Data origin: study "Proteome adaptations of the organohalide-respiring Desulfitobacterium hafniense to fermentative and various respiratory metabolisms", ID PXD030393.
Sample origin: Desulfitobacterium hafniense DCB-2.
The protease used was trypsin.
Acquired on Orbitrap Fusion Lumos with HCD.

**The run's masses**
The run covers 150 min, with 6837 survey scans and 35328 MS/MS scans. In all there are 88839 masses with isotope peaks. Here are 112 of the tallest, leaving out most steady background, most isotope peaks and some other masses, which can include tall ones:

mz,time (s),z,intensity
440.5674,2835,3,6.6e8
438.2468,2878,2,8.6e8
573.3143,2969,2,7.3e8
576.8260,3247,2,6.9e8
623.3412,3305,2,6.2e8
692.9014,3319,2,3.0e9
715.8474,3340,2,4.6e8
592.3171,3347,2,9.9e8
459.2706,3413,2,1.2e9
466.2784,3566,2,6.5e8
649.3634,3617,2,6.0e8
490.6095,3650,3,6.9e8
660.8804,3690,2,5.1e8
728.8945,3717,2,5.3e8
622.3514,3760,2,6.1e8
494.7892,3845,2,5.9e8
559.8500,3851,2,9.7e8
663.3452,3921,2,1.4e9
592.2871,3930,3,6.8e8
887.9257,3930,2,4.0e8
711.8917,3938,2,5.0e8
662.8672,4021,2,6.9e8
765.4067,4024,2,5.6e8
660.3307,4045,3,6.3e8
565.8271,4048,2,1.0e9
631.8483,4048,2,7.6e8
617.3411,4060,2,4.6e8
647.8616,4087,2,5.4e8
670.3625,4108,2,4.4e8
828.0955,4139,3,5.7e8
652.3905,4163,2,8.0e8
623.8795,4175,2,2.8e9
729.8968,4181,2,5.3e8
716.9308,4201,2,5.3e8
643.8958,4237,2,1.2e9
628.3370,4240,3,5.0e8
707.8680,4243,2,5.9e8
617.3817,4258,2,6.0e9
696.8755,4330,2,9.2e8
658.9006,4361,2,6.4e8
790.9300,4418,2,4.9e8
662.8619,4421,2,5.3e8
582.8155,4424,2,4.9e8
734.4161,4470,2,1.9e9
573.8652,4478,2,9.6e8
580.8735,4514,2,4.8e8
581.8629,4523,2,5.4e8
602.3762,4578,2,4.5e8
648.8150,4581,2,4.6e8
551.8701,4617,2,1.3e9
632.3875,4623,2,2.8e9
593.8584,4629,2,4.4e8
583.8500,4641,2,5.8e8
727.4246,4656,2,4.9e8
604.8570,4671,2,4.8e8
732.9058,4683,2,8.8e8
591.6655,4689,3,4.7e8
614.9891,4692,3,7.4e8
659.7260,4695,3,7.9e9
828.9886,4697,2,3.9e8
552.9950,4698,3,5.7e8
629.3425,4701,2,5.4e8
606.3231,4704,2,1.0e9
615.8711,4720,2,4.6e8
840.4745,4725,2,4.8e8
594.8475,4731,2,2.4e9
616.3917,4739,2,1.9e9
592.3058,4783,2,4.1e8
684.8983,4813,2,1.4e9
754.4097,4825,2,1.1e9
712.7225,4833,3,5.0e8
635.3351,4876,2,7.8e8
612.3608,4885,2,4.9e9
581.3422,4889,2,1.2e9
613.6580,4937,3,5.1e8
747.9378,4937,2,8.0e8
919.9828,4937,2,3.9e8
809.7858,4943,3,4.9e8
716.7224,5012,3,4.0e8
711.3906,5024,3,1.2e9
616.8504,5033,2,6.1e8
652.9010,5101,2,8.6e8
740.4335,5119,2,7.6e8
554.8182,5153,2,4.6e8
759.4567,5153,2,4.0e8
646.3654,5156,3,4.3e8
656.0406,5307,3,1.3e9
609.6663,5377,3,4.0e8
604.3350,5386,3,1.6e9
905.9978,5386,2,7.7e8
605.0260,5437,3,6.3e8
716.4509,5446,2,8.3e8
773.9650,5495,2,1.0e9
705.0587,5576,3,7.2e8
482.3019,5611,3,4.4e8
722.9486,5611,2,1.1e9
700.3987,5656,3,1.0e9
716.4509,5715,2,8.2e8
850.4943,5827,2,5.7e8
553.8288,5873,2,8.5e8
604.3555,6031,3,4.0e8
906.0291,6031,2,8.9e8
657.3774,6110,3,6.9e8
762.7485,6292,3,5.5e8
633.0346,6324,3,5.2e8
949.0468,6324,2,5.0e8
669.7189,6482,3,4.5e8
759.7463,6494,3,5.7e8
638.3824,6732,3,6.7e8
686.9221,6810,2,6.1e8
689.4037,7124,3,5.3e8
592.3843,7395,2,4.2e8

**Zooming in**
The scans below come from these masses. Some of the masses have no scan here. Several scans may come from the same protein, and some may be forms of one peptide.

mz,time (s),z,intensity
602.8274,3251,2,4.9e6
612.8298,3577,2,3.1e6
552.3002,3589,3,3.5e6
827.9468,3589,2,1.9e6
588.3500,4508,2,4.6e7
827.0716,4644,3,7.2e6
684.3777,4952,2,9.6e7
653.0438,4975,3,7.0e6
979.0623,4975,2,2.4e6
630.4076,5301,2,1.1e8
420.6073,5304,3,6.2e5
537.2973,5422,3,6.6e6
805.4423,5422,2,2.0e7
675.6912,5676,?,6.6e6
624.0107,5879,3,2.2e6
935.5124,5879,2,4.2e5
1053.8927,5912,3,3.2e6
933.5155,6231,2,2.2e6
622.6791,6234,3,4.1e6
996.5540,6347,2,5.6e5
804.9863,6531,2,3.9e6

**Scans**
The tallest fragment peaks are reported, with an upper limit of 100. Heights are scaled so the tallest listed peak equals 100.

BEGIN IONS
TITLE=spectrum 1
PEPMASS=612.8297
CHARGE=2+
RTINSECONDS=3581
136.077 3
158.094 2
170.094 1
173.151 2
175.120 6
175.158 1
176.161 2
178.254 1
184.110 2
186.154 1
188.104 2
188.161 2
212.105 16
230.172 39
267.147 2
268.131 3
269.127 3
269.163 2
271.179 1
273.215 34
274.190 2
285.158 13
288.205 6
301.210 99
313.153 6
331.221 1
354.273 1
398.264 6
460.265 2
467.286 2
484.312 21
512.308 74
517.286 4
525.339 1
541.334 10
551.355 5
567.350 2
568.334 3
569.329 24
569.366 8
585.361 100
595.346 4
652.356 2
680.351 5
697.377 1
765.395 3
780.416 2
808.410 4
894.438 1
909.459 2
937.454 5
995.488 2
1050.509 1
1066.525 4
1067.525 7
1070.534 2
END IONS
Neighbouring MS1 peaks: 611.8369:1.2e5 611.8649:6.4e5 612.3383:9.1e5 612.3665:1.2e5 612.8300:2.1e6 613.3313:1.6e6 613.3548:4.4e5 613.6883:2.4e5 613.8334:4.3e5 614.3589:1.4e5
Sequences that fit:
1. [TMT6plex]-TEGYQELR [90%]
Source protein: Formate dehydrogenase, alpha subunit (Dhaf_1398, B8FNS9)
Fragment matches:
m/z 136.077: imm. Y
m/z 158.094: y1-NH3
m/z 175.120: y1
m/z 230.172: tag ion
m/z 271.179: y2-NH3
m/z 288.205: y2
m/z 331.221: b1
m/z 460.265: b2
m/z 517.286: b3
m/z 652.356: a4
m/z 680.351: b4
m/z 765.395: y6
m/z 780.416: a5
m/z 808.410: b5
m/z 894.438: y7
m/z 909.459: a6
m/z 937.454: b6

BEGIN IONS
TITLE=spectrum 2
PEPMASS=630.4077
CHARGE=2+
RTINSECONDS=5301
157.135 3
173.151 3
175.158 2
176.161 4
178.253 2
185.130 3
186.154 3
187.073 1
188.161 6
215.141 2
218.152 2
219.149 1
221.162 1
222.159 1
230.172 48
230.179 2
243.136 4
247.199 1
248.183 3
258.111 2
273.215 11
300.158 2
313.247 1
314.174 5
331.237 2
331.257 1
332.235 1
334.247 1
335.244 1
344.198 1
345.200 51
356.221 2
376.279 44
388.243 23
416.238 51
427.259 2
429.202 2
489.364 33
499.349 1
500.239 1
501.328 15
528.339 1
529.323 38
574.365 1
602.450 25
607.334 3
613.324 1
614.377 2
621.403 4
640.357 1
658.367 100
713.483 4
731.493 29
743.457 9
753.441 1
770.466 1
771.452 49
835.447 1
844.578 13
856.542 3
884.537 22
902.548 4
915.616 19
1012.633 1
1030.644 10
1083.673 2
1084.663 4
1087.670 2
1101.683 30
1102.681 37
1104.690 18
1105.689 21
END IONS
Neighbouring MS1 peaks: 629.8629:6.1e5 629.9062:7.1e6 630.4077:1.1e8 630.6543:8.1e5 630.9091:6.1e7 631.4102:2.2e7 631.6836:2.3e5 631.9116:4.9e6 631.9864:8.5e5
Sequences that fit:
1. [TMT6plex]-DAIEIIK[TMT6plex] [99%]
Source protein: Phosphate transport regulator (Dhaf_4359, B8FVG2)
Fragment matches:
m/z 157.135: int. AI-CO
m/z 185.130: int. AI
m/z 215.141: int. IE-CO
m/z 230.172: tag ion
m/z 243.136: int. IE
m/z 314.174: int. AIE
m/z 345.200: b1
m/z 356.221: int. IEI
m/z 376.279: y1
m/z 388.243: a2
m/z 416.238: b2
m/z 427.259: int. AIEI
m/z 489.364: y2
m/z 501.328: a3
m/z 529.323: b3
m/z 602.450: y3
m/z 621.403: prec-H2O^2
m/z 640.357: b4-H2O
m/z 658.367: b4
m/z 713.483: y4-H2O
m/z 731.493: y4
m/z 743.457: a5
m/z 753.441: b5-H2O
m/z 771.452: b5
m/z 844.578: y5
m/z 856.542: a6
m/z 884.537: b6
m/z 915.616: y6

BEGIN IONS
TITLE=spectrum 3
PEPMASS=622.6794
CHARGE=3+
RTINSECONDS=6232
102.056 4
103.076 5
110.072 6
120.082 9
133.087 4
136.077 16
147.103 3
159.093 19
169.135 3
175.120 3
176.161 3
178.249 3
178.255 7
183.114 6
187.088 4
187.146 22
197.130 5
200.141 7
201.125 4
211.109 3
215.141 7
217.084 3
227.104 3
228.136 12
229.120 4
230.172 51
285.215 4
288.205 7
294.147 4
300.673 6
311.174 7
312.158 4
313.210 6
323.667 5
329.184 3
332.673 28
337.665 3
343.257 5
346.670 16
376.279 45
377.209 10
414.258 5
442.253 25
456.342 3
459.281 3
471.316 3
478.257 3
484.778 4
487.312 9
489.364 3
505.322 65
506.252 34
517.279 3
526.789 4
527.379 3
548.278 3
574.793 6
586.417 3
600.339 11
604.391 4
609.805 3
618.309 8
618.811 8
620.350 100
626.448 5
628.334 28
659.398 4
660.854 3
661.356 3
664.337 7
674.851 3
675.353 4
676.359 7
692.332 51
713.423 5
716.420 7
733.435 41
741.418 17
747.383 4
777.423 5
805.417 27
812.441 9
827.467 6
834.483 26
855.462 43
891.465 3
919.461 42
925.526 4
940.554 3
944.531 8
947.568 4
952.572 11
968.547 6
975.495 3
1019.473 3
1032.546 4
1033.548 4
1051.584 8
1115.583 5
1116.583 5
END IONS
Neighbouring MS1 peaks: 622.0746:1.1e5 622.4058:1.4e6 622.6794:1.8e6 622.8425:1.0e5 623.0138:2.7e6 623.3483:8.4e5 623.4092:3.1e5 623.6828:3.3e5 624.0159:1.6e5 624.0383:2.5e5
Sequences that fit:
1. [TMT6plex]-M[Oxidation]EWLNLTIDEK[TMT6plex] [99%]
Source protein: Formate dehydrogenase, alpha subunit (Dhaf_1398, B8FNS9)
Fragment matches:
m/z 102.056: imm. E
m/z 159.093: imm. W
m/z 187.146: int. LT-CO
m/z 197.130: int. LT-H2O
m/z 200.141: int. LN-CO
m/z 201.125: int. ID-CO
m/z 215.141: int. LT
m/z 228.136: int. LN
m/z 229.120: int. ID
m/z 230.172: tag ion
m/z 311.174: int. NLT-H2O
m/z 329.184: int. NLT
m/z 376.279: y1
m/z 377.209: b1
m/z 442.253: b2-CH4SO
m/z 478.257: a2
m/z 487.312: y2-H2O
m/z 505.322: y2
m/z 506.252: b2
m/z 620.350: y3
m/z 628.334: b3-CH4SO
m/z 664.337: a3
m/z 692.332: b3
m/z 733.435: y4
m/z 741.418: b4-CH4SO
m/z 777.423: a4
m/z 805.417: b4
m/z 834.483: y5
m/z 855.462: b5-CH4SO
m/z 891.465: a5
m/z 919.461: b5
m/z 947.568: y6
m/z 968.547: b6-CH4SO
m/z 1032.546: b6
m/z 1033.548: b6 M+1
m/z 1115.583: b7-H2O
m/z 1116.583: b7-H2O M+1

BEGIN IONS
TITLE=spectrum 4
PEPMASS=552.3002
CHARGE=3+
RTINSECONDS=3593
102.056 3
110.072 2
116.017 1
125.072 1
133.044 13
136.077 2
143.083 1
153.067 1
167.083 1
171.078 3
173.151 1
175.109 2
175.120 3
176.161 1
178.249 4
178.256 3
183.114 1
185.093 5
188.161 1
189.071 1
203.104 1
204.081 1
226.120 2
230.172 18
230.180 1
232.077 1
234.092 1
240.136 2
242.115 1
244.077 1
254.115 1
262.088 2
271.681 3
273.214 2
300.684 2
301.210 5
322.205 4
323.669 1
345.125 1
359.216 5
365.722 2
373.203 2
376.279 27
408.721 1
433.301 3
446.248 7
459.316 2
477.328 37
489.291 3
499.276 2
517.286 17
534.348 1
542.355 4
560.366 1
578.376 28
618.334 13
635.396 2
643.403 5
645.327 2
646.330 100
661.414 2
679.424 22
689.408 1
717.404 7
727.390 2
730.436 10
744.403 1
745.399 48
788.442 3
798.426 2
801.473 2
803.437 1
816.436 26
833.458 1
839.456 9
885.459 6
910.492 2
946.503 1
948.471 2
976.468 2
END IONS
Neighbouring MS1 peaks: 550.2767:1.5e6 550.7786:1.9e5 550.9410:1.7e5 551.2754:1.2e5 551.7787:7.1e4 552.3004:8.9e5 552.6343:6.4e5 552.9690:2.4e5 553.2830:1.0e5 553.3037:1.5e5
Sequences that fit:
1. [TMT6plex]-ESAEVAC[Carbamidomethyl]TTTK[TMT6plex] [99%]
Source protein: Phosphate transport regulator (Dhaf_4359, B8FVG2)
Fragment matches:
m/z 102.056: imm. E
m/z 133.044: imm. C(cam)
m/z 175.109: int. TT-CO
m/z 185.093: int. TT-H2O
m/z 203.104: int. TT
m/z 204.081: int. AC[Carbamidomethyl]-CO
m/z 230.172: tag ion
m/z 232.077: int. AC[Carbamidomethyl]
m/z 234.092: int. C[Carbamidomethyl]T-CO
m/z 244.077: int. C[Carbamidomethyl]T-H2O
m/z 262.088: int. C[Carbamidomethyl]T
m/z 359.216: b1
m/z 376.279: y1
m/z 446.248: b2
m/z 459.316: y2-H2O
m/z 477.328: y2
m/z 489.291: a3
m/z 499.276: b3-H2O
m/z 517.286: b3
m/z 560.366: y3-H2O
m/z 578.376: y3
m/z 618.334: a4
m/z 646.330: b4
m/z 661.414: y4-H2O
m/z 679.424: y4
m/z 717.404: a5
m/z 727.390: b5-H2O
m/z 745.399: b5
m/z 788.442: a6
m/z 798.426: b6-H2O
m/z 816.436: b6
m/z 839.456: y5
m/z 910.492: y6
m/z 948.471: a7
m/z 976.468: b7

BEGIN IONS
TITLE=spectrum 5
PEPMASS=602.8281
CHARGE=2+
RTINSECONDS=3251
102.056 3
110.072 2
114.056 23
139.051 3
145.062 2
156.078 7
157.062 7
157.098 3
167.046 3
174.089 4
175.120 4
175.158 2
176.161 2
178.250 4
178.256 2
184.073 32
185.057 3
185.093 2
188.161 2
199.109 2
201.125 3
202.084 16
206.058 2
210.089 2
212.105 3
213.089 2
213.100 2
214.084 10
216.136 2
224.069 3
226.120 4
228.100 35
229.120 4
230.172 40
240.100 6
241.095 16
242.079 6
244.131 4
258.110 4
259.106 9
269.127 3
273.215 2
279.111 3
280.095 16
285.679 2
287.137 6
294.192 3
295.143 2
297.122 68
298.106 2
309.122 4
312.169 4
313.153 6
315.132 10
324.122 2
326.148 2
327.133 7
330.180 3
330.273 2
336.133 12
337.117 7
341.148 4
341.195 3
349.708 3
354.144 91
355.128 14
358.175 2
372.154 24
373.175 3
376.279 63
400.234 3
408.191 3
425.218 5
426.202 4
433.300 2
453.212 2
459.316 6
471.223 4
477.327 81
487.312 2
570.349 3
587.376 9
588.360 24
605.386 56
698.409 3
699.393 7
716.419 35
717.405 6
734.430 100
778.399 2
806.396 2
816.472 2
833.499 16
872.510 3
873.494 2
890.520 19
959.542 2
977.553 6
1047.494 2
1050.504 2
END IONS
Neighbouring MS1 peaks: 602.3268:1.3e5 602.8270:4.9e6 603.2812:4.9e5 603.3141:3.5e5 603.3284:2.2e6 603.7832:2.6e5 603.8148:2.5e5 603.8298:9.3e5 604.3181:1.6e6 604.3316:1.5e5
Sequences that fit:
1. [Acetyl]-ANSGVEQTK[TMT6plex] [99%]
Source protein: Cobalt transport protein CbiN (cbiN, B8FVC0)
Fragment matches:
m/z 102.056: imm. E
m/z 114.056: b1
m/z 145.062: int. SG
m/z 157.098: int. GV
m/z 174.089: int. NS-CO
m/z 184.073: int. NS-H2O
m/z 201.125: int. VE-CO
m/z 202.084: int. NS
m/z 210.089: b2-H2O
m/z 226.120: int. SGV-H2O
m/z 228.100: b2
m/z 229.120: int. VE
m/z 230.172: tag ion
m/z 240.100: int. EQ-H2O
m/z 241.095: int. NSG-H2O
m/z 244.131: int. SGV
m/z 258.110: int. EQ
m/z 259.106: int. NSG
m/z 287.137: a3
m/z 297.122: b3-H2O
m/z 298.106: b3-NH3
m/z 315.132: b3
m/z 354.144: b4-H2O
m/z 355.128: b4-NH3
m/z 358.175: int. NSGV
m/z 372.154: b4
m/z 373.175: int. SGVE
m/z 376.279: y1
m/z 453.212: b5-H2O
m/z 459.316: y2-H2O
m/z 471.223: b5
m/z 477.327: y2
m/z 587.376: y3-H2O
m/z 588.360: y3-NH3
m/z 605.386: y3
m/z 716.419: y4-H2O
m/z 717.405: y4-NH3
m/z 734.430: y4
m/z 816.472: y5-NH3
m/z 833.499: y5
m/z 872.510: y6-H2O
m/z 873.494: y6-NH3
m/z 890.520: y6
m/z 959.542: y7-H2O
m/z 977.553: y7

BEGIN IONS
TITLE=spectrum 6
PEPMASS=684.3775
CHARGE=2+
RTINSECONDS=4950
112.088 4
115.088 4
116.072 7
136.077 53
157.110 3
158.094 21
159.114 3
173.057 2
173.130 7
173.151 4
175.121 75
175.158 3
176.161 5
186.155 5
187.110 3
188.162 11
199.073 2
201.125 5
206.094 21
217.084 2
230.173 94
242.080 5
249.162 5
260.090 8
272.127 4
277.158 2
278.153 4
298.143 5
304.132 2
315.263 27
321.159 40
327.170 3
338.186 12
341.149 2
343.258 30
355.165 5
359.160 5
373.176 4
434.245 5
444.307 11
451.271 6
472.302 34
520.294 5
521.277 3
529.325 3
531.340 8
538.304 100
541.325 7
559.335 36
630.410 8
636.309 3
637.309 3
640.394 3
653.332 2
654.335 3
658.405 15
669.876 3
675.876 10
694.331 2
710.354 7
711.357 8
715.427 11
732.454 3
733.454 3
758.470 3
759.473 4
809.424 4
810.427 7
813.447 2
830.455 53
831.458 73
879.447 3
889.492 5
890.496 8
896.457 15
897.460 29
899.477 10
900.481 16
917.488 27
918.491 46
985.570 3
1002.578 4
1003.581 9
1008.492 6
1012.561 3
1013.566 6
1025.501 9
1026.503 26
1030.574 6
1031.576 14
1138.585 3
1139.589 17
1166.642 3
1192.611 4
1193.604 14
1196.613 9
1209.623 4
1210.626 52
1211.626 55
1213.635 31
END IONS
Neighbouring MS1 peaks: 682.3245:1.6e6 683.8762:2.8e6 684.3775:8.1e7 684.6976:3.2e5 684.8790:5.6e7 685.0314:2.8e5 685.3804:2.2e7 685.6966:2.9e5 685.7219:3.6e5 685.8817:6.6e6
Sequences that fit:
1. [TMT6plex]-LESVGDSLYR [99%]
Source protein: Phosphate transport regulator (Dhaf_4359, B8FVG2)
Fragment matches:
m/z 112.088: imm. R-NH3
m/z 136.077: imm. Y
m/z 157.110: y1-H2O
m/z 158.094: y1-NH3
m/z 159.114: int. SV-CO
m/z 173.057: int. GD
m/z 173.130: int. SL-CO
m/z 175.121: y1
m/z 187.110: int. SV
m/z 199.073: int. ES-H2O
m/z 201.125: int. SL
m/z 217.084: int. ES
m/z 230.173: tag ion
m/z 242.080: int. GDS-H2O
m/z 249.162: int. LY-CO
m/z 260.090: int. GDS
m/z 272.127: int. VGD
m/z 277.158: int. LY
m/z 315.263: a1
m/z 321.159: y2-NH3
m/z 327.170: y5^2
m/z 338.186: y2
m/z 343.258: b1
m/z 359.160: int. SVGD
m/z 373.176: int. ESVG
m/z 434.245: y3-NH3
m/z 444.307: a2
m/z 451.271: y3
m/z 472.302: b2
m/z 520.294: y4-H2O
m/z 521.277: y4-NH3
m/z 531.340: a3
m/z 538.304: y4
m/z 541.325: b3-H2O
m/z 559.335: b3
m/z 630.410: a4
m/z 636.309: y5-NH3
m/z 640.394: b4-H2O
m/z 653.332: y5
m/z 658.405: b4
m/z 710.354: y6
m/z 715.427: b5
m/z 809.424: y7
m/z 830.455: b6
m/z 889.492: a7
m/z 896.457: y8
m/z 899.477: b7-H2O
m/z 917.488: b7
m/z 1002.578: a8
m/z 1012.561: b8-H2O
m/z 1025.501: y9
m/z 1030.574: b8

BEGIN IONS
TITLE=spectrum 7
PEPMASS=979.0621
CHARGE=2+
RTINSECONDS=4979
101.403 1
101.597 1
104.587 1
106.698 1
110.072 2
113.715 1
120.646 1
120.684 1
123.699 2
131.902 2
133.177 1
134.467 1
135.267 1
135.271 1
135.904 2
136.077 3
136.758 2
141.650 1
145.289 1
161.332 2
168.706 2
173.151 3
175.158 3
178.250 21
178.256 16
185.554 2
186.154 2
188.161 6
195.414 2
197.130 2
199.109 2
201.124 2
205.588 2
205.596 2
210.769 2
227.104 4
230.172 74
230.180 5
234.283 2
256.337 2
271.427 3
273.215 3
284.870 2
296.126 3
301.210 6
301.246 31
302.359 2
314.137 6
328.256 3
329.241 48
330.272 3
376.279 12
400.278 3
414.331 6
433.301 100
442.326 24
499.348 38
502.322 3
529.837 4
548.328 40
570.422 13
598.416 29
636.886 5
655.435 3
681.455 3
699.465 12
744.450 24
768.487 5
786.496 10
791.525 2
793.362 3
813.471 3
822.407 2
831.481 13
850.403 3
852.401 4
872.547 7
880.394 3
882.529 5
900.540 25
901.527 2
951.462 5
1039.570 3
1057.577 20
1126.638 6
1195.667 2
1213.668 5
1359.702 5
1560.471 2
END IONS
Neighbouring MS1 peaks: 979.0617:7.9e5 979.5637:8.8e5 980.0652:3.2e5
Sequences that fit:
1. [TMT6plex]-VIGVTSNPESPVN[Deamidated]GK[TMT6plex] [99%]
Source protein: Formate dehydrogenase, alpha subunit (Dhaf_1398, B8FNS9)
Fragment matches:
m/z 197.130: int. PV
m/z 199.109: int. PE-CO
m/z 201.124: int. VT
m/z 227.104: int. PE
m/z 230.172: tag ion
m/z 296.126: int. PES-H2O
m/z 301.246: a1
m/z 314.137: int. PES
m/z 329.241: b1
m/z 376.279: y1
m/z 414.331: a2
m/z 433.301: y2
m/z 442.326: b2
m/z 499.348: b3
m/z 548.328: y3
m/z 570.422: a4
m/z 598.416: b4
m/z 681.455: b5-H2O
m/z 699.465: b5
m/z 744.450: y5
m/z 768.487: b6-H2O
m/z 786.496: b6
m/z 813.471: y6-H2O
m/z 831.481: y6
m/z 872.547: a7
m/z 882.529: b7-H2O
m/z 900.540: b7
m/z 1039.570: y8-H2O
m/z 1057.577: y8
m/z 1126.638: b9
m/z 1195.667: b10-H2O
m/z 1213.668: b10
m/z 1359.702: y11

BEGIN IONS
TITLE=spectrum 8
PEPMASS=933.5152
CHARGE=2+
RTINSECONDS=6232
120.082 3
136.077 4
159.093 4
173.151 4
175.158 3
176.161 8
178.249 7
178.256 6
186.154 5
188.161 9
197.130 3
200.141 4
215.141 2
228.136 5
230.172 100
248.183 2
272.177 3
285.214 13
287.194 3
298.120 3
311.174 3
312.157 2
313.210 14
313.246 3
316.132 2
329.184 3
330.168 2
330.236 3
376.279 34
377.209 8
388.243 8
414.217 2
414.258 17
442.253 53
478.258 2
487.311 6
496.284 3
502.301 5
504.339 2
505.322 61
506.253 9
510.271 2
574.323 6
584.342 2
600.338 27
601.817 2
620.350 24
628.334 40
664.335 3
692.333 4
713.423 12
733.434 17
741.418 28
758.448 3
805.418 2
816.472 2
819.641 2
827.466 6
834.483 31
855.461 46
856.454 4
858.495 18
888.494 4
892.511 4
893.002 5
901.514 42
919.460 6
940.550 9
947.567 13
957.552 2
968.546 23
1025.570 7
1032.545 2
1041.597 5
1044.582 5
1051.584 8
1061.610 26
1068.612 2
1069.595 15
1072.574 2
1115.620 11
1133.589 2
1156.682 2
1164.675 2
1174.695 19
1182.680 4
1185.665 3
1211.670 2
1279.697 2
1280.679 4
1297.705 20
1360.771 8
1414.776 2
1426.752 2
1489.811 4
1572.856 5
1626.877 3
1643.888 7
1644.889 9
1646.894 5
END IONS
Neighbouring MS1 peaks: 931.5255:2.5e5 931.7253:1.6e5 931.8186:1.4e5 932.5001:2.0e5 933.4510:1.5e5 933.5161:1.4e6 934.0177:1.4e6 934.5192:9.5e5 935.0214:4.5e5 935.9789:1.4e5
The same neutral mass as scan 3, in a different charge state and at about the same time. Shared peaks include scan 3's b5, b6, y1, y2, y3, y4, y5 and y6.
Sequences that fit:
1. [TMT6plex]-M[Oxidation]EWLNLTIDEK[TMT6plex] [99%]
Source protein: Formate dehydrogenase, alpha subunit (Dhaf_1398, B8FNS9)
Fragment matches:
m/z 159.093: imm. W
m/z 230.172: tag ion
m/z 311.174: int. NLT-H2O
m/z 312.157: int. TID-H2O
m/z 329.184: int. NLT
m/z 330.168: int. TID
m/z 376.279: y1
m/z 377.209: b1
m/z 414.217: int. WLN
m/z 442.253: b2-CH4SO
m/z 478.258: a2
m/z 487.311: y2-H2O
m/z 505.322: y2
m/z 506.253: b2
m/z 620.350: y3
m/z 628.334: b3-CH4SO
m/z 664.335: a3
m/z 692.333: b3
m/z 733.434: y4
m/z 741.418: b4-CH4SO
m/z 805.418: b4
m/z 816.472: y5-H2O
m/z 834.483: y5
m/z 855.461: b5-CH4SO
m/z 901.514: prec-CH4SO^2
m/z 919.460: b5
m/z 947.567: y6
m/z 968.546: b6-CH4SO
m/z 1032.545: b6
m/z 1044.582: y7-NH3
m/z 1061.610: y7
m/z 1069.595: b7-CH4SO
m/z 1133.589: b7
m/z 1156.682: y8-H2O
m/z 1174.695: y8
m/z 1182.680: b8-CH4SO
m/z 1297.705: b9-CH4SO
m/z 1360.771: y9
m/z 1426.752: b10-CH4SO
m/z 1489.811: y10

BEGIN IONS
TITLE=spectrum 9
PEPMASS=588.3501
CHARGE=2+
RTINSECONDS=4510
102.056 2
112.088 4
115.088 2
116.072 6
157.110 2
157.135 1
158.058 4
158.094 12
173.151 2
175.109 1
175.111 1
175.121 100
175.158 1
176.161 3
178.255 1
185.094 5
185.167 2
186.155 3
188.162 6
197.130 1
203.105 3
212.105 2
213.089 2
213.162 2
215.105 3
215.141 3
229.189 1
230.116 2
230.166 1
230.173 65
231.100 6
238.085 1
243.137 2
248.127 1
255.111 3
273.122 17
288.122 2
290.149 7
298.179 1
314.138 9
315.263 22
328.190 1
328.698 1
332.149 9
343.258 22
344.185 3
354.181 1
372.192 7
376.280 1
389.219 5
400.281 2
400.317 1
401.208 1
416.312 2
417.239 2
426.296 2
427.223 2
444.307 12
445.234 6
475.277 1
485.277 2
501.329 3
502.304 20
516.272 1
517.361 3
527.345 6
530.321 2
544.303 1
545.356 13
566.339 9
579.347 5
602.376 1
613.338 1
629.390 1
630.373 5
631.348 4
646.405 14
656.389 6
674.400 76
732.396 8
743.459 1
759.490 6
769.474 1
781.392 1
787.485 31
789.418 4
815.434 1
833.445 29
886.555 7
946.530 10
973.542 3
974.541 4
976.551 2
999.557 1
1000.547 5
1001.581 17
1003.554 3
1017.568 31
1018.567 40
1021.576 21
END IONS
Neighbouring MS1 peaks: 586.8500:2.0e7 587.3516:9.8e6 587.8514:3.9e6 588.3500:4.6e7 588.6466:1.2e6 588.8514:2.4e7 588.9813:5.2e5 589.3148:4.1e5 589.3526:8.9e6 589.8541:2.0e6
Sequences that fit:
1. [TMT6plex]-ITTEIVDR [99%]
Source protein: Phosphate transport regulator (Dhaf_4359, B8FVG2)
Fragment matches:
m/z 102.056: imm. E
m/z 112.088: imm. R-NH3
m/z 157.110: y1-H2O
m/z 158.094: y1-NH3
m/z 175.109: int. TT-CO
m/z 175.121: y1
m/z 185.094: int. TT-H2O
m/z 185.167: int. IV-CO
m/z 203.105: int. TT
m/z 213.089: int. TE-H2O
m/z 213.162: int. IV
m/z 215.105: int. VD
m/z 215.141: int. EI-CO
m/z 230.173: tag ion
m/z 231.100: int. TE
m/z 243.137: int. EI
m/z 273.122: y2-NH3
m/z 290.149: y2
m/z 314.138: int. TTE-H2O
m/z 315.263: a1
m/z 328.190: int. IVD
m/z 332.149: int. TTE
m/z 343.258: b1
m/z 344.185: int. TEI
m/z 372.192: y3-NH3
m/z 389.219: y3
m/z 416.312: a2
m/z 426.296: b2-H2O
m/z 444.307: b2
m/z 445.234: int. TTEI
m/z 485.277: y4-NH3
m/z 502.304: y4
m/z 517.361: a3
m/z 527.345: b3-H2O
m/z 545.356: b3
m/z 579.347: prec-H2O^2
m/z 613.338: y5-H2O
m/z 631.348: y5
m/z 646.405: a4
m/z 656.389: b4-H2O
m/z 674.400: b4
m/z 732.396: y6
m/z 759.490: a5
m/z 769.474: b5-H2O
m/z 787.485: b5
m/z 815.434: y7-H2O
m/z 833.445: y7
m/z 886.555: b6
m/z 1001.581: b7

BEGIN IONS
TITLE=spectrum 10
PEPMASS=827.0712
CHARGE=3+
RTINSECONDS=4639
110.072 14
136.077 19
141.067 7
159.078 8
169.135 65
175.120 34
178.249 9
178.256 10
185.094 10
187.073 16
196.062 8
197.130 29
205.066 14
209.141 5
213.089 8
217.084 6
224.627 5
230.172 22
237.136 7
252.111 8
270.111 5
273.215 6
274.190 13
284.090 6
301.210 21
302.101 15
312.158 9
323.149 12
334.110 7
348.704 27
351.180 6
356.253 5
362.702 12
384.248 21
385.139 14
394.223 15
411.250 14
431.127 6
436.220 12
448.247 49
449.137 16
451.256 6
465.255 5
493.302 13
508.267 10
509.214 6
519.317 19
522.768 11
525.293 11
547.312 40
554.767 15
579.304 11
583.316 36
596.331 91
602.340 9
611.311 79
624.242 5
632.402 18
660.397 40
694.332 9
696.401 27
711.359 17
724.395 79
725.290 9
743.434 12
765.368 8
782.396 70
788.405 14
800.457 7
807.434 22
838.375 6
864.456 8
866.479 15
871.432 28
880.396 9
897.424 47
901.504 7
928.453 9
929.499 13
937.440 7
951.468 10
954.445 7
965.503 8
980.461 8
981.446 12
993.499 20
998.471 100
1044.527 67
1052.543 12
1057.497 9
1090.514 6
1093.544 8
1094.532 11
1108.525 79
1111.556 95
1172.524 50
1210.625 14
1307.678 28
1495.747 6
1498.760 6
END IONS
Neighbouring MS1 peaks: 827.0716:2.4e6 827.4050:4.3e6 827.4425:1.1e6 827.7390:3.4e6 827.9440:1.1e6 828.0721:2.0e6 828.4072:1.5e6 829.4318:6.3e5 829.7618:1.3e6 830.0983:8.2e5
Sequences that fit:
1. [TMT6plex]-AM[Oxidation]YIM[Oxidation]GEDPVLTDADANHVR [99%]
Source protein: Formate dehydrogenase, alpha subunit (Dhaf_1398, B8FNS9)
Fragment matches:
m/z 110.072: imm. H
m/z 136.077: imm. Y
m/z 159.078: int. GE-CO
m/z 169.135: int. PV-CO
m/z 175.120: y1
m/z 185.094: int. DP-CO
m/z 187.073: int. GE
m/z 197.130: int. PV
m/z 205.066: int. M[Oxidation]G
m/z 209.141: int. HV-CO
m/z 213.089: int. DP
m/z 217.084: int. TD
m/z 230.172: tag ion
m/z 237.136: int. HV
m/z 252.111: int. NH
m/z 273.215: a1
m/z 274.190: y2
m/z 284.090: int. GED-H2O
m/z 301.210: b1
m/z 302.101: int. GED
m/z 312.158: int. DPV
m/z 323.149: int. ANH
m/z 334.110: int. M[Oxidation]GE
m/z 351.180: int. NHV
m/z 384.248: b2-CH4SO
m/z 394.223: y3-NH3
m/z 411.250: y3
m/z 448.247: b2
m/z 449.137: int. M[Oxidation]GED
m/z 508.267: y4-NH3
m/z 525.293: y4
m/z 547.312: b3-CH4SO
m/z 579.304: y5-NH3
m/z 583.316: a3
m/z 596.331: y5
m/z 611.311: b3
m/z 660.397: b4-CH4SO
m/z 694.332: y6-NH3
m/z 696.401: a4
m/z 711.359: y6
m/z 724.395: b4
m/z 765.368: y7-NH3
m/z 782.396: y7
m/z 807.434: b5-CH4SO
m/z 864.456: b6-CH4SO
m/z 871.432: b5
m/z 880.396: y8-NH3
m/z 897.424: y8
m/z 928.453: b6
m/z 980.461: y9-H2O
m/z 981.446: y9-NH3
m/z 993.499: b7-CH4SO
m/z 998.471: y9
m/z 1057.497: b7
m/z 1093.544: y10-H2O
m/z 1094.532: y10-NH3
m/z 1108.525: b8-CH4SO
m/z 1111.556: y10
m/z 1172.524: b8
m/z 1210.625: y11
m/z 1307.678: y12

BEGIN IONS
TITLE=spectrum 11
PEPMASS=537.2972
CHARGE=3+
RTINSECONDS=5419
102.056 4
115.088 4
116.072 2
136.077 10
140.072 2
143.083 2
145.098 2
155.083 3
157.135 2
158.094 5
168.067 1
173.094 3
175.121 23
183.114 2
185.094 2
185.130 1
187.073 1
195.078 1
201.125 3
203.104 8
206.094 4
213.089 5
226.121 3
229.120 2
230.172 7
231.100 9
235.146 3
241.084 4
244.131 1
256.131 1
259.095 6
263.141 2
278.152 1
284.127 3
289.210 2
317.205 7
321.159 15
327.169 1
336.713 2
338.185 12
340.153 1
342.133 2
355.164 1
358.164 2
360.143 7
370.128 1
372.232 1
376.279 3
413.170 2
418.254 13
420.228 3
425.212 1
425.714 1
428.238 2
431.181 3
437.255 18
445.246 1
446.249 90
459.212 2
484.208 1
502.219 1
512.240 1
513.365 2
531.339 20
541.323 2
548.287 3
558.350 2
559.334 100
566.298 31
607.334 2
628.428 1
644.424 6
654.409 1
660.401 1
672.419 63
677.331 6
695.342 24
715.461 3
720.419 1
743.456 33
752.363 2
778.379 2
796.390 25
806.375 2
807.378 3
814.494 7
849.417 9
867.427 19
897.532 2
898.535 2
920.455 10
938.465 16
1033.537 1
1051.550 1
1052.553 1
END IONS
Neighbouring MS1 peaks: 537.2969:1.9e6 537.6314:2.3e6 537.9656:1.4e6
Sequences that fit:
1. [TMT6plex]-SEILAATEEVYR [99%]
Source protein: Phosphate transport regulator (Dhaf_4359, B8FVG2)
Fragment matches:
m/z 102.056: imm. E
m/z 115.088: int. AA-CO
m/z 136.077: imm. Y
m/z 143.083: int. AA
m/z 145.098: int. AT-CO
m/z 155.083: int. AT-H2O
m/z 157.135: int. LA-CO
m/z 158.094: y1-NH3
m/z 173.094: int. AT
m/z 175.121: y1
m/z 185.130: int. LA
m/z 201.125: int. EV-CO
m/z 203.104: int. TE-CO
m/z 213.089: int. TE-H2O
m/z 226.121: int. AAT-H2O
m/z 229.120: int. EV
m/z 230.172: tag ion
m/z 231.100: int. TE
m/z 235.146: int. VY-CO
m/z 241.084: int. EE-H2O
m/z 244.131: int. AAT
m/z 259.095: int. EE
m/z 263.141: int. VY
m/z 289.210: a1
m/z 317.205: b1
m/z 321.159: y2-NH3
m/z 338.185: y2
m/z 340.153: int. EEV-H2O
m/z 342.133: int. TEE-H2O
m/z 358.164: int. EEV
m/z 360.143: int. TEE
m/z 418.254: a2
m/z 420.228: y3-NH3
m/z 425.212: y7-H2O^2
m/z 425.714: y7-H2O^2 M+1
m/z 428.238: b2-H2O
m/z 431.181: int. ATEE
m/z 437.255: y3
m/z 446.249: b2
m/z 459.212: int. TEEV
m/z 531.339: a3
m/z 541.323: b3-H2O
m/z 548.287: y4-H2O
m/z 559.334: b3
m/z 566.298: y4
m/z 644.424: a4
m/z 654.409: b4-H2O
m/z 672.419: b4
m/z 677.331: y5-H2O
m/z 695.342: y5
m/z 715.461: a5
m/z 743.456: b5
m/z 778.379: y6-H2O
m/z 796.390: y6
m/z 814.494: b6
m/z 849.417: y7-H2O
m/z 867.427: y7
m/z 897.532: b7-H2O
m/z 898.535: b7-H2O M+1
m/z 920.455: y8-H2O
m/z 938.465: y8
m/z 1033.537: y9-H2O
m/z 1051.550: y9
m/z 1052.553: y9 M+1

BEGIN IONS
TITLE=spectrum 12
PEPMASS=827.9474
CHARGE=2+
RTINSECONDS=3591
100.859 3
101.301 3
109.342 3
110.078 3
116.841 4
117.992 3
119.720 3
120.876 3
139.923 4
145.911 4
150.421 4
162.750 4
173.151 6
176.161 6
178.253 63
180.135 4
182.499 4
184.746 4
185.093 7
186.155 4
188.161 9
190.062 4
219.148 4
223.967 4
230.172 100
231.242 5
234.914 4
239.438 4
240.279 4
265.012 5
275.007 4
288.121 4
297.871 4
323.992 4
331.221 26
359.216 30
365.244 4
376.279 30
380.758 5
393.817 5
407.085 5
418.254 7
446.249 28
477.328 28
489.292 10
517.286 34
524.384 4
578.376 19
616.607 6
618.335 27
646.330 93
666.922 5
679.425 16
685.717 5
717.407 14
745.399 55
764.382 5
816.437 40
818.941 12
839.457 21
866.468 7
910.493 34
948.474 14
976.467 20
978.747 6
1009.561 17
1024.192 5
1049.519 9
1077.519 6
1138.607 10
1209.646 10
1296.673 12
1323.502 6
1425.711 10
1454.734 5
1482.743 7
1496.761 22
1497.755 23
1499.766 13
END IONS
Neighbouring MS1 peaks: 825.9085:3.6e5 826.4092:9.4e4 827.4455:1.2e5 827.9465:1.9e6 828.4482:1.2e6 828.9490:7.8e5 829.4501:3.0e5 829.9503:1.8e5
Same neutral mass as scan 4, at another charge and at about the same time. Shared peaks include scan 4's b6, b7, y1, y2, y3, y4, y5 and y6.
Sequences that fit:
1. [TMT6plex]-ESAEVAC[Carbamidomethyl]TTTK[TMT6plex] [99%]
Source protein: Phosphate transport regulator (Dhaf_4359, B8FVG2)
Fragment matches:
m/z 230.172: tag ion
m/z 288.121: int. SAE
m/z 331.221: a1
m/z 359.216: b1
m/z 376.279: y1
m/z 418.254: a2
m/z 446.249: b2
m/z 477.328: y2
m/z 489.292: a3
m/z 517.286: b3
m/z 578.376: y3
m/z 618.335: a4
m/z 646.330: b4
m/z 679.425: y4
m/z 717.407: a5
m/z 745.399: b5
m/z 816.437: b6
m/z 818.941: prec-H2O^2
m/z 839.457: y5
m/z 910.493: y6
m/z 948.474: a7
m/z 976.467: b7
m/z 1009.561: y7
m/z 1049.519: a8
m/z 1077.519: b8
m/z 1138.607: y8
m/z 1209.646: y9
m/z 1296.673: y10

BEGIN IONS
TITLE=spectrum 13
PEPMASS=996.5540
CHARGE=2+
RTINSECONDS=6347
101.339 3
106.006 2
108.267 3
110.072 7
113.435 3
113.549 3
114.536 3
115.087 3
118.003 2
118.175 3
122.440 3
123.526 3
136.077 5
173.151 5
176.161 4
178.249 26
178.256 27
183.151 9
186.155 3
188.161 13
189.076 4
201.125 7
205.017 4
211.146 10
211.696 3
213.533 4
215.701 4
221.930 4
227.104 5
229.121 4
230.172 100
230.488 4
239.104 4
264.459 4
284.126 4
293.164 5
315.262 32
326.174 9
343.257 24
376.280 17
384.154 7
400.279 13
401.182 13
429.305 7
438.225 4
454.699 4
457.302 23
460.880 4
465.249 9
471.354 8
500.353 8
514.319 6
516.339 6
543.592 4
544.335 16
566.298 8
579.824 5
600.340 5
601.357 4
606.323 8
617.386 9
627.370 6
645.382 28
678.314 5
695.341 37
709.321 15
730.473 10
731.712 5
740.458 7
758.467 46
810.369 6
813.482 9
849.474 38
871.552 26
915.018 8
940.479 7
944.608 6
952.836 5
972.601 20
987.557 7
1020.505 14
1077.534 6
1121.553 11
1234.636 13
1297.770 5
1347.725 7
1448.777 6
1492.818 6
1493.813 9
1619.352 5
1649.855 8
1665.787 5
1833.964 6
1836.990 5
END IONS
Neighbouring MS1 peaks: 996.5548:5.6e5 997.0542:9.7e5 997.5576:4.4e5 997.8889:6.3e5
Sequences that fit:
1. [TMT6plex]-LNSTLITPLDREDIY [95%]
2. [TMT6plex]-LNSTLITPLDERDIY [5%]
The order of two neighbouring residues is in doubt.
Source protein: Phosphate transport regulator (Dhaf_4359, B8FVG2)
Fragment matches (first sequence):
m/z 136.077: imm. Y
m/z 183.151: int. PL-CO
m/z 201.125: int. LD-CO
m/z 211.146: int. PL
m/z 229.121: int. LD
m/z 230.172: tag ion
m/z 315.262: a1
m/z 326.174: int. PLD
m/z 343.257: b1
m/z 401.182: int. DRE
m/z 429.305: a2
m/z 457.302: b2
m/z 516.339: a3
m/z 544.335: b3
m/z 617.386: a4
m/z 627.370: b4-H2O
m/z 645.382: b4
m/z 678.314: y5-NH3
m/z 695.341: y5
m/z 730.473: a5
m/z 740.458: b5-H2O
m/z 758.467: b5
m/z 810.369: y6
m/z 849.474: b13^2
m/z 871.552: b6
m/z 944.608: a7
m/z 972.601: b7
m/z 987.557: prec-H2O^2
m/z 1020.505: y8
m/z 1121.553: y9
m/z 1234.636: y10
m/z 1297.770: b10
m/z 1347.725: y11
m/z 1448.777: y12
m/z 1649.855: y14

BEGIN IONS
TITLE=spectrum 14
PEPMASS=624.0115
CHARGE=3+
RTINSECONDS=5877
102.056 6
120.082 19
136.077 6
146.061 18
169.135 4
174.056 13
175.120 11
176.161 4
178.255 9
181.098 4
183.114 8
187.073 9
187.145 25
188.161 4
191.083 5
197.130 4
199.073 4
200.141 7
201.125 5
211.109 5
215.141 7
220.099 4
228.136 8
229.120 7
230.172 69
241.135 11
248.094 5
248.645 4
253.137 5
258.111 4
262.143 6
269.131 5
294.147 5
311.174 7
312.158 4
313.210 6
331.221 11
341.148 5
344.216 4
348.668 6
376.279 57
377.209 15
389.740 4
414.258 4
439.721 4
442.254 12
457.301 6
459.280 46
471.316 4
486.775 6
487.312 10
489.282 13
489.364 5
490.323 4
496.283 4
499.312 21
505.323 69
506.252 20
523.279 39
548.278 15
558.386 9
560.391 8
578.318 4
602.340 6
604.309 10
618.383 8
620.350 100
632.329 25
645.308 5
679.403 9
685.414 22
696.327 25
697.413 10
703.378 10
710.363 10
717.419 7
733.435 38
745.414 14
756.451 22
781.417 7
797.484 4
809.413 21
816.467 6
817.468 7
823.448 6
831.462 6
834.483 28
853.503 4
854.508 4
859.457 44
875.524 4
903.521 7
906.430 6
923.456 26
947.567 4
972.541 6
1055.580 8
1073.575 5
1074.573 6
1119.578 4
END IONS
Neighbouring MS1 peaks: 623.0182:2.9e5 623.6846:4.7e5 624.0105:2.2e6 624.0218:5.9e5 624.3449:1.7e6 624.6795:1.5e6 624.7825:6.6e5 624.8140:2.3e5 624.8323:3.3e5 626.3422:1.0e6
Compared with scan 3, the neutral mass is about 4.00 Da heavier. Recurring here: that scan's b1, b2, y1, y2, y3, y4, y5 and y6. Moved by the same mass: that scan's b3 to 696.327, b4 to 809.413, b5 to 923.456.
Sequences that fit:
1. [TMT6plex]-M[Oxidation]EW[Trp->Kynurenin]LNLTIDEK[TMT6plex] [90%]
Source protein: Formate dehydrogenase, alpha subunit (Dhaf_1398, B8FNS9)
Fragment matches:
m/z 102.056: imm. E
m/z 230.172: tag ion
m/z 376.279: y1
m/z 377.209: b1
m/z 442.254: b2-CH4SO
m/z 487.312: y2-H2O
m/z 505.323: y2
m/z 506.252: b2
m/z 602.340: y3-H2O
m/z 620.350: y3
m/z 632.329: b3-CH4SO
m/z 696.327: b3
m/z 733.435: y4
m/z 745.414: b4-CH4SO
m/z 781.417: a4
m/z 809.413: b4
m/z 816.467: y5-H2O
m/z 817.468: y5-H2O M+1
m/z 834.483: y5
m/z 859.457: b5-CH4SO
m/z 906.430: b5-NH3
m/z 923.456: b5
m/z 947.567: y6
m/z 972.541: b6-CH4SO
m/z 1119.578: b7-H2O

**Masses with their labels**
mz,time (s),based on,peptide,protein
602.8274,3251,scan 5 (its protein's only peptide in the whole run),[Acetyl]-ANSGVEQTK[TMT6plex],cbiN (rests on one peptide)
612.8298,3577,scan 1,[TMT6plex]-TEGYQELR,"Formate dehydrogenase, alpha subunit (B8FNS9)"
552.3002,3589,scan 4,[TMT6plex]-ESAEVAC[Carbamidomethyl]TTTK[TMT6plex],Phosphate transport regulator (B8FVG2)
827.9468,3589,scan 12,[TMT6plex]-ESAEVAC[Carbamidomethyl]TTTK[TMT6plex],Phosphate transport regulator (B8FVG2)
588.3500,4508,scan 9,[TMT6plex]-ITTEIVDR,Phosphate transport regulator (B8FVG2)
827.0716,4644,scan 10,[TMT6plex]-AM[Oxidation]YIM[Oxidation]GEDPVLTDADANHVR,"Formate dehydrogenase, alpha subunit (B8FNS9)"
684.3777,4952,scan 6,[TMT6plex]-LESVGDSLYR,Phosphate transport regulator (B8FVG2)
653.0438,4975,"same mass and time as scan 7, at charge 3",[TMT6plex]-VIGVTSNPESPVN[Deamidated]GK[TMT6plex],"Formate dehydrogenase, alpha subunit (B8FNS9)"
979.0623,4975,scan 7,[TMT6plex]-VIGVTSNPESPVN[Deamidated]GK[TMT6plex],"Formate dehydrogenase, alpha subunit (B8FNS9)"
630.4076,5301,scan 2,[TMT6plex]-DAIEIIK[TMT6plex],Phosphate transport regulator (B8FVG2)
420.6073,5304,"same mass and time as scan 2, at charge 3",[TMT6plex]-DAIEIIK[TMT6plex],Phosphate transport regulator (B8FVG2)
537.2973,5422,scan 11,[TMT6plex]-SEILAATEEVYR,Phosphate transport regulator (B8FVG2)
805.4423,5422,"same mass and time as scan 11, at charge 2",[TMT6plex]-SEILAATEEVYR,Phosphate transport regulator (B8FVG2)
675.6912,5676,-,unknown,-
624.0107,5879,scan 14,[TMT6plex]-M[Oxidation]EW[Trp->Kynurenin]LNLTIDEK[TMT6plex],"Formate dehydrogenase, alpha subunit (B8FNS9)"
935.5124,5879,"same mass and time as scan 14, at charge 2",[TMT6plex]-M[Oxidation]EW[Trp->Kynurenin]LNLTIDEK[TMT6plex],"Formate dehydrogenase, alpha subunit (B8FNS9)"
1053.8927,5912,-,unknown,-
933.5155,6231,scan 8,[TMT6plex]-M[Oxidation]EWLNLTIDEK[TMT6plex],"Formate dehydrogenase, alpha subunit (B8FNS9)"
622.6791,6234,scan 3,[TMT6plex]-M[Oxidation]EWLNLTIDEK[TMT6plex],"Formate dehydrogenase, alpha subunit (B8FNS9)"
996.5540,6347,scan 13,[TMT6plex]-LNSTLITPLDREDIY,Phosphate transport regulator (B8FVG2)
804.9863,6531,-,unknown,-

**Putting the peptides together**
- Scans 1, 3, 7, 8, 10 and 14: 4 peptides of Formate dehydrogenase, alpha subunit (Dhaf_1398, B8FNS9). These scans cover residues 1-11, 245-259, 462-469 and 609-628 of its 893 residues.
- Scans 2, 4, 6, 9, 11, 12 and 13: 6 peptides of Phosphate transport regulator (Dhaf_4359, B8FVG2). These scans cover residues 17-27, 56-78, 139-160 and 172-178 of its 208 residues.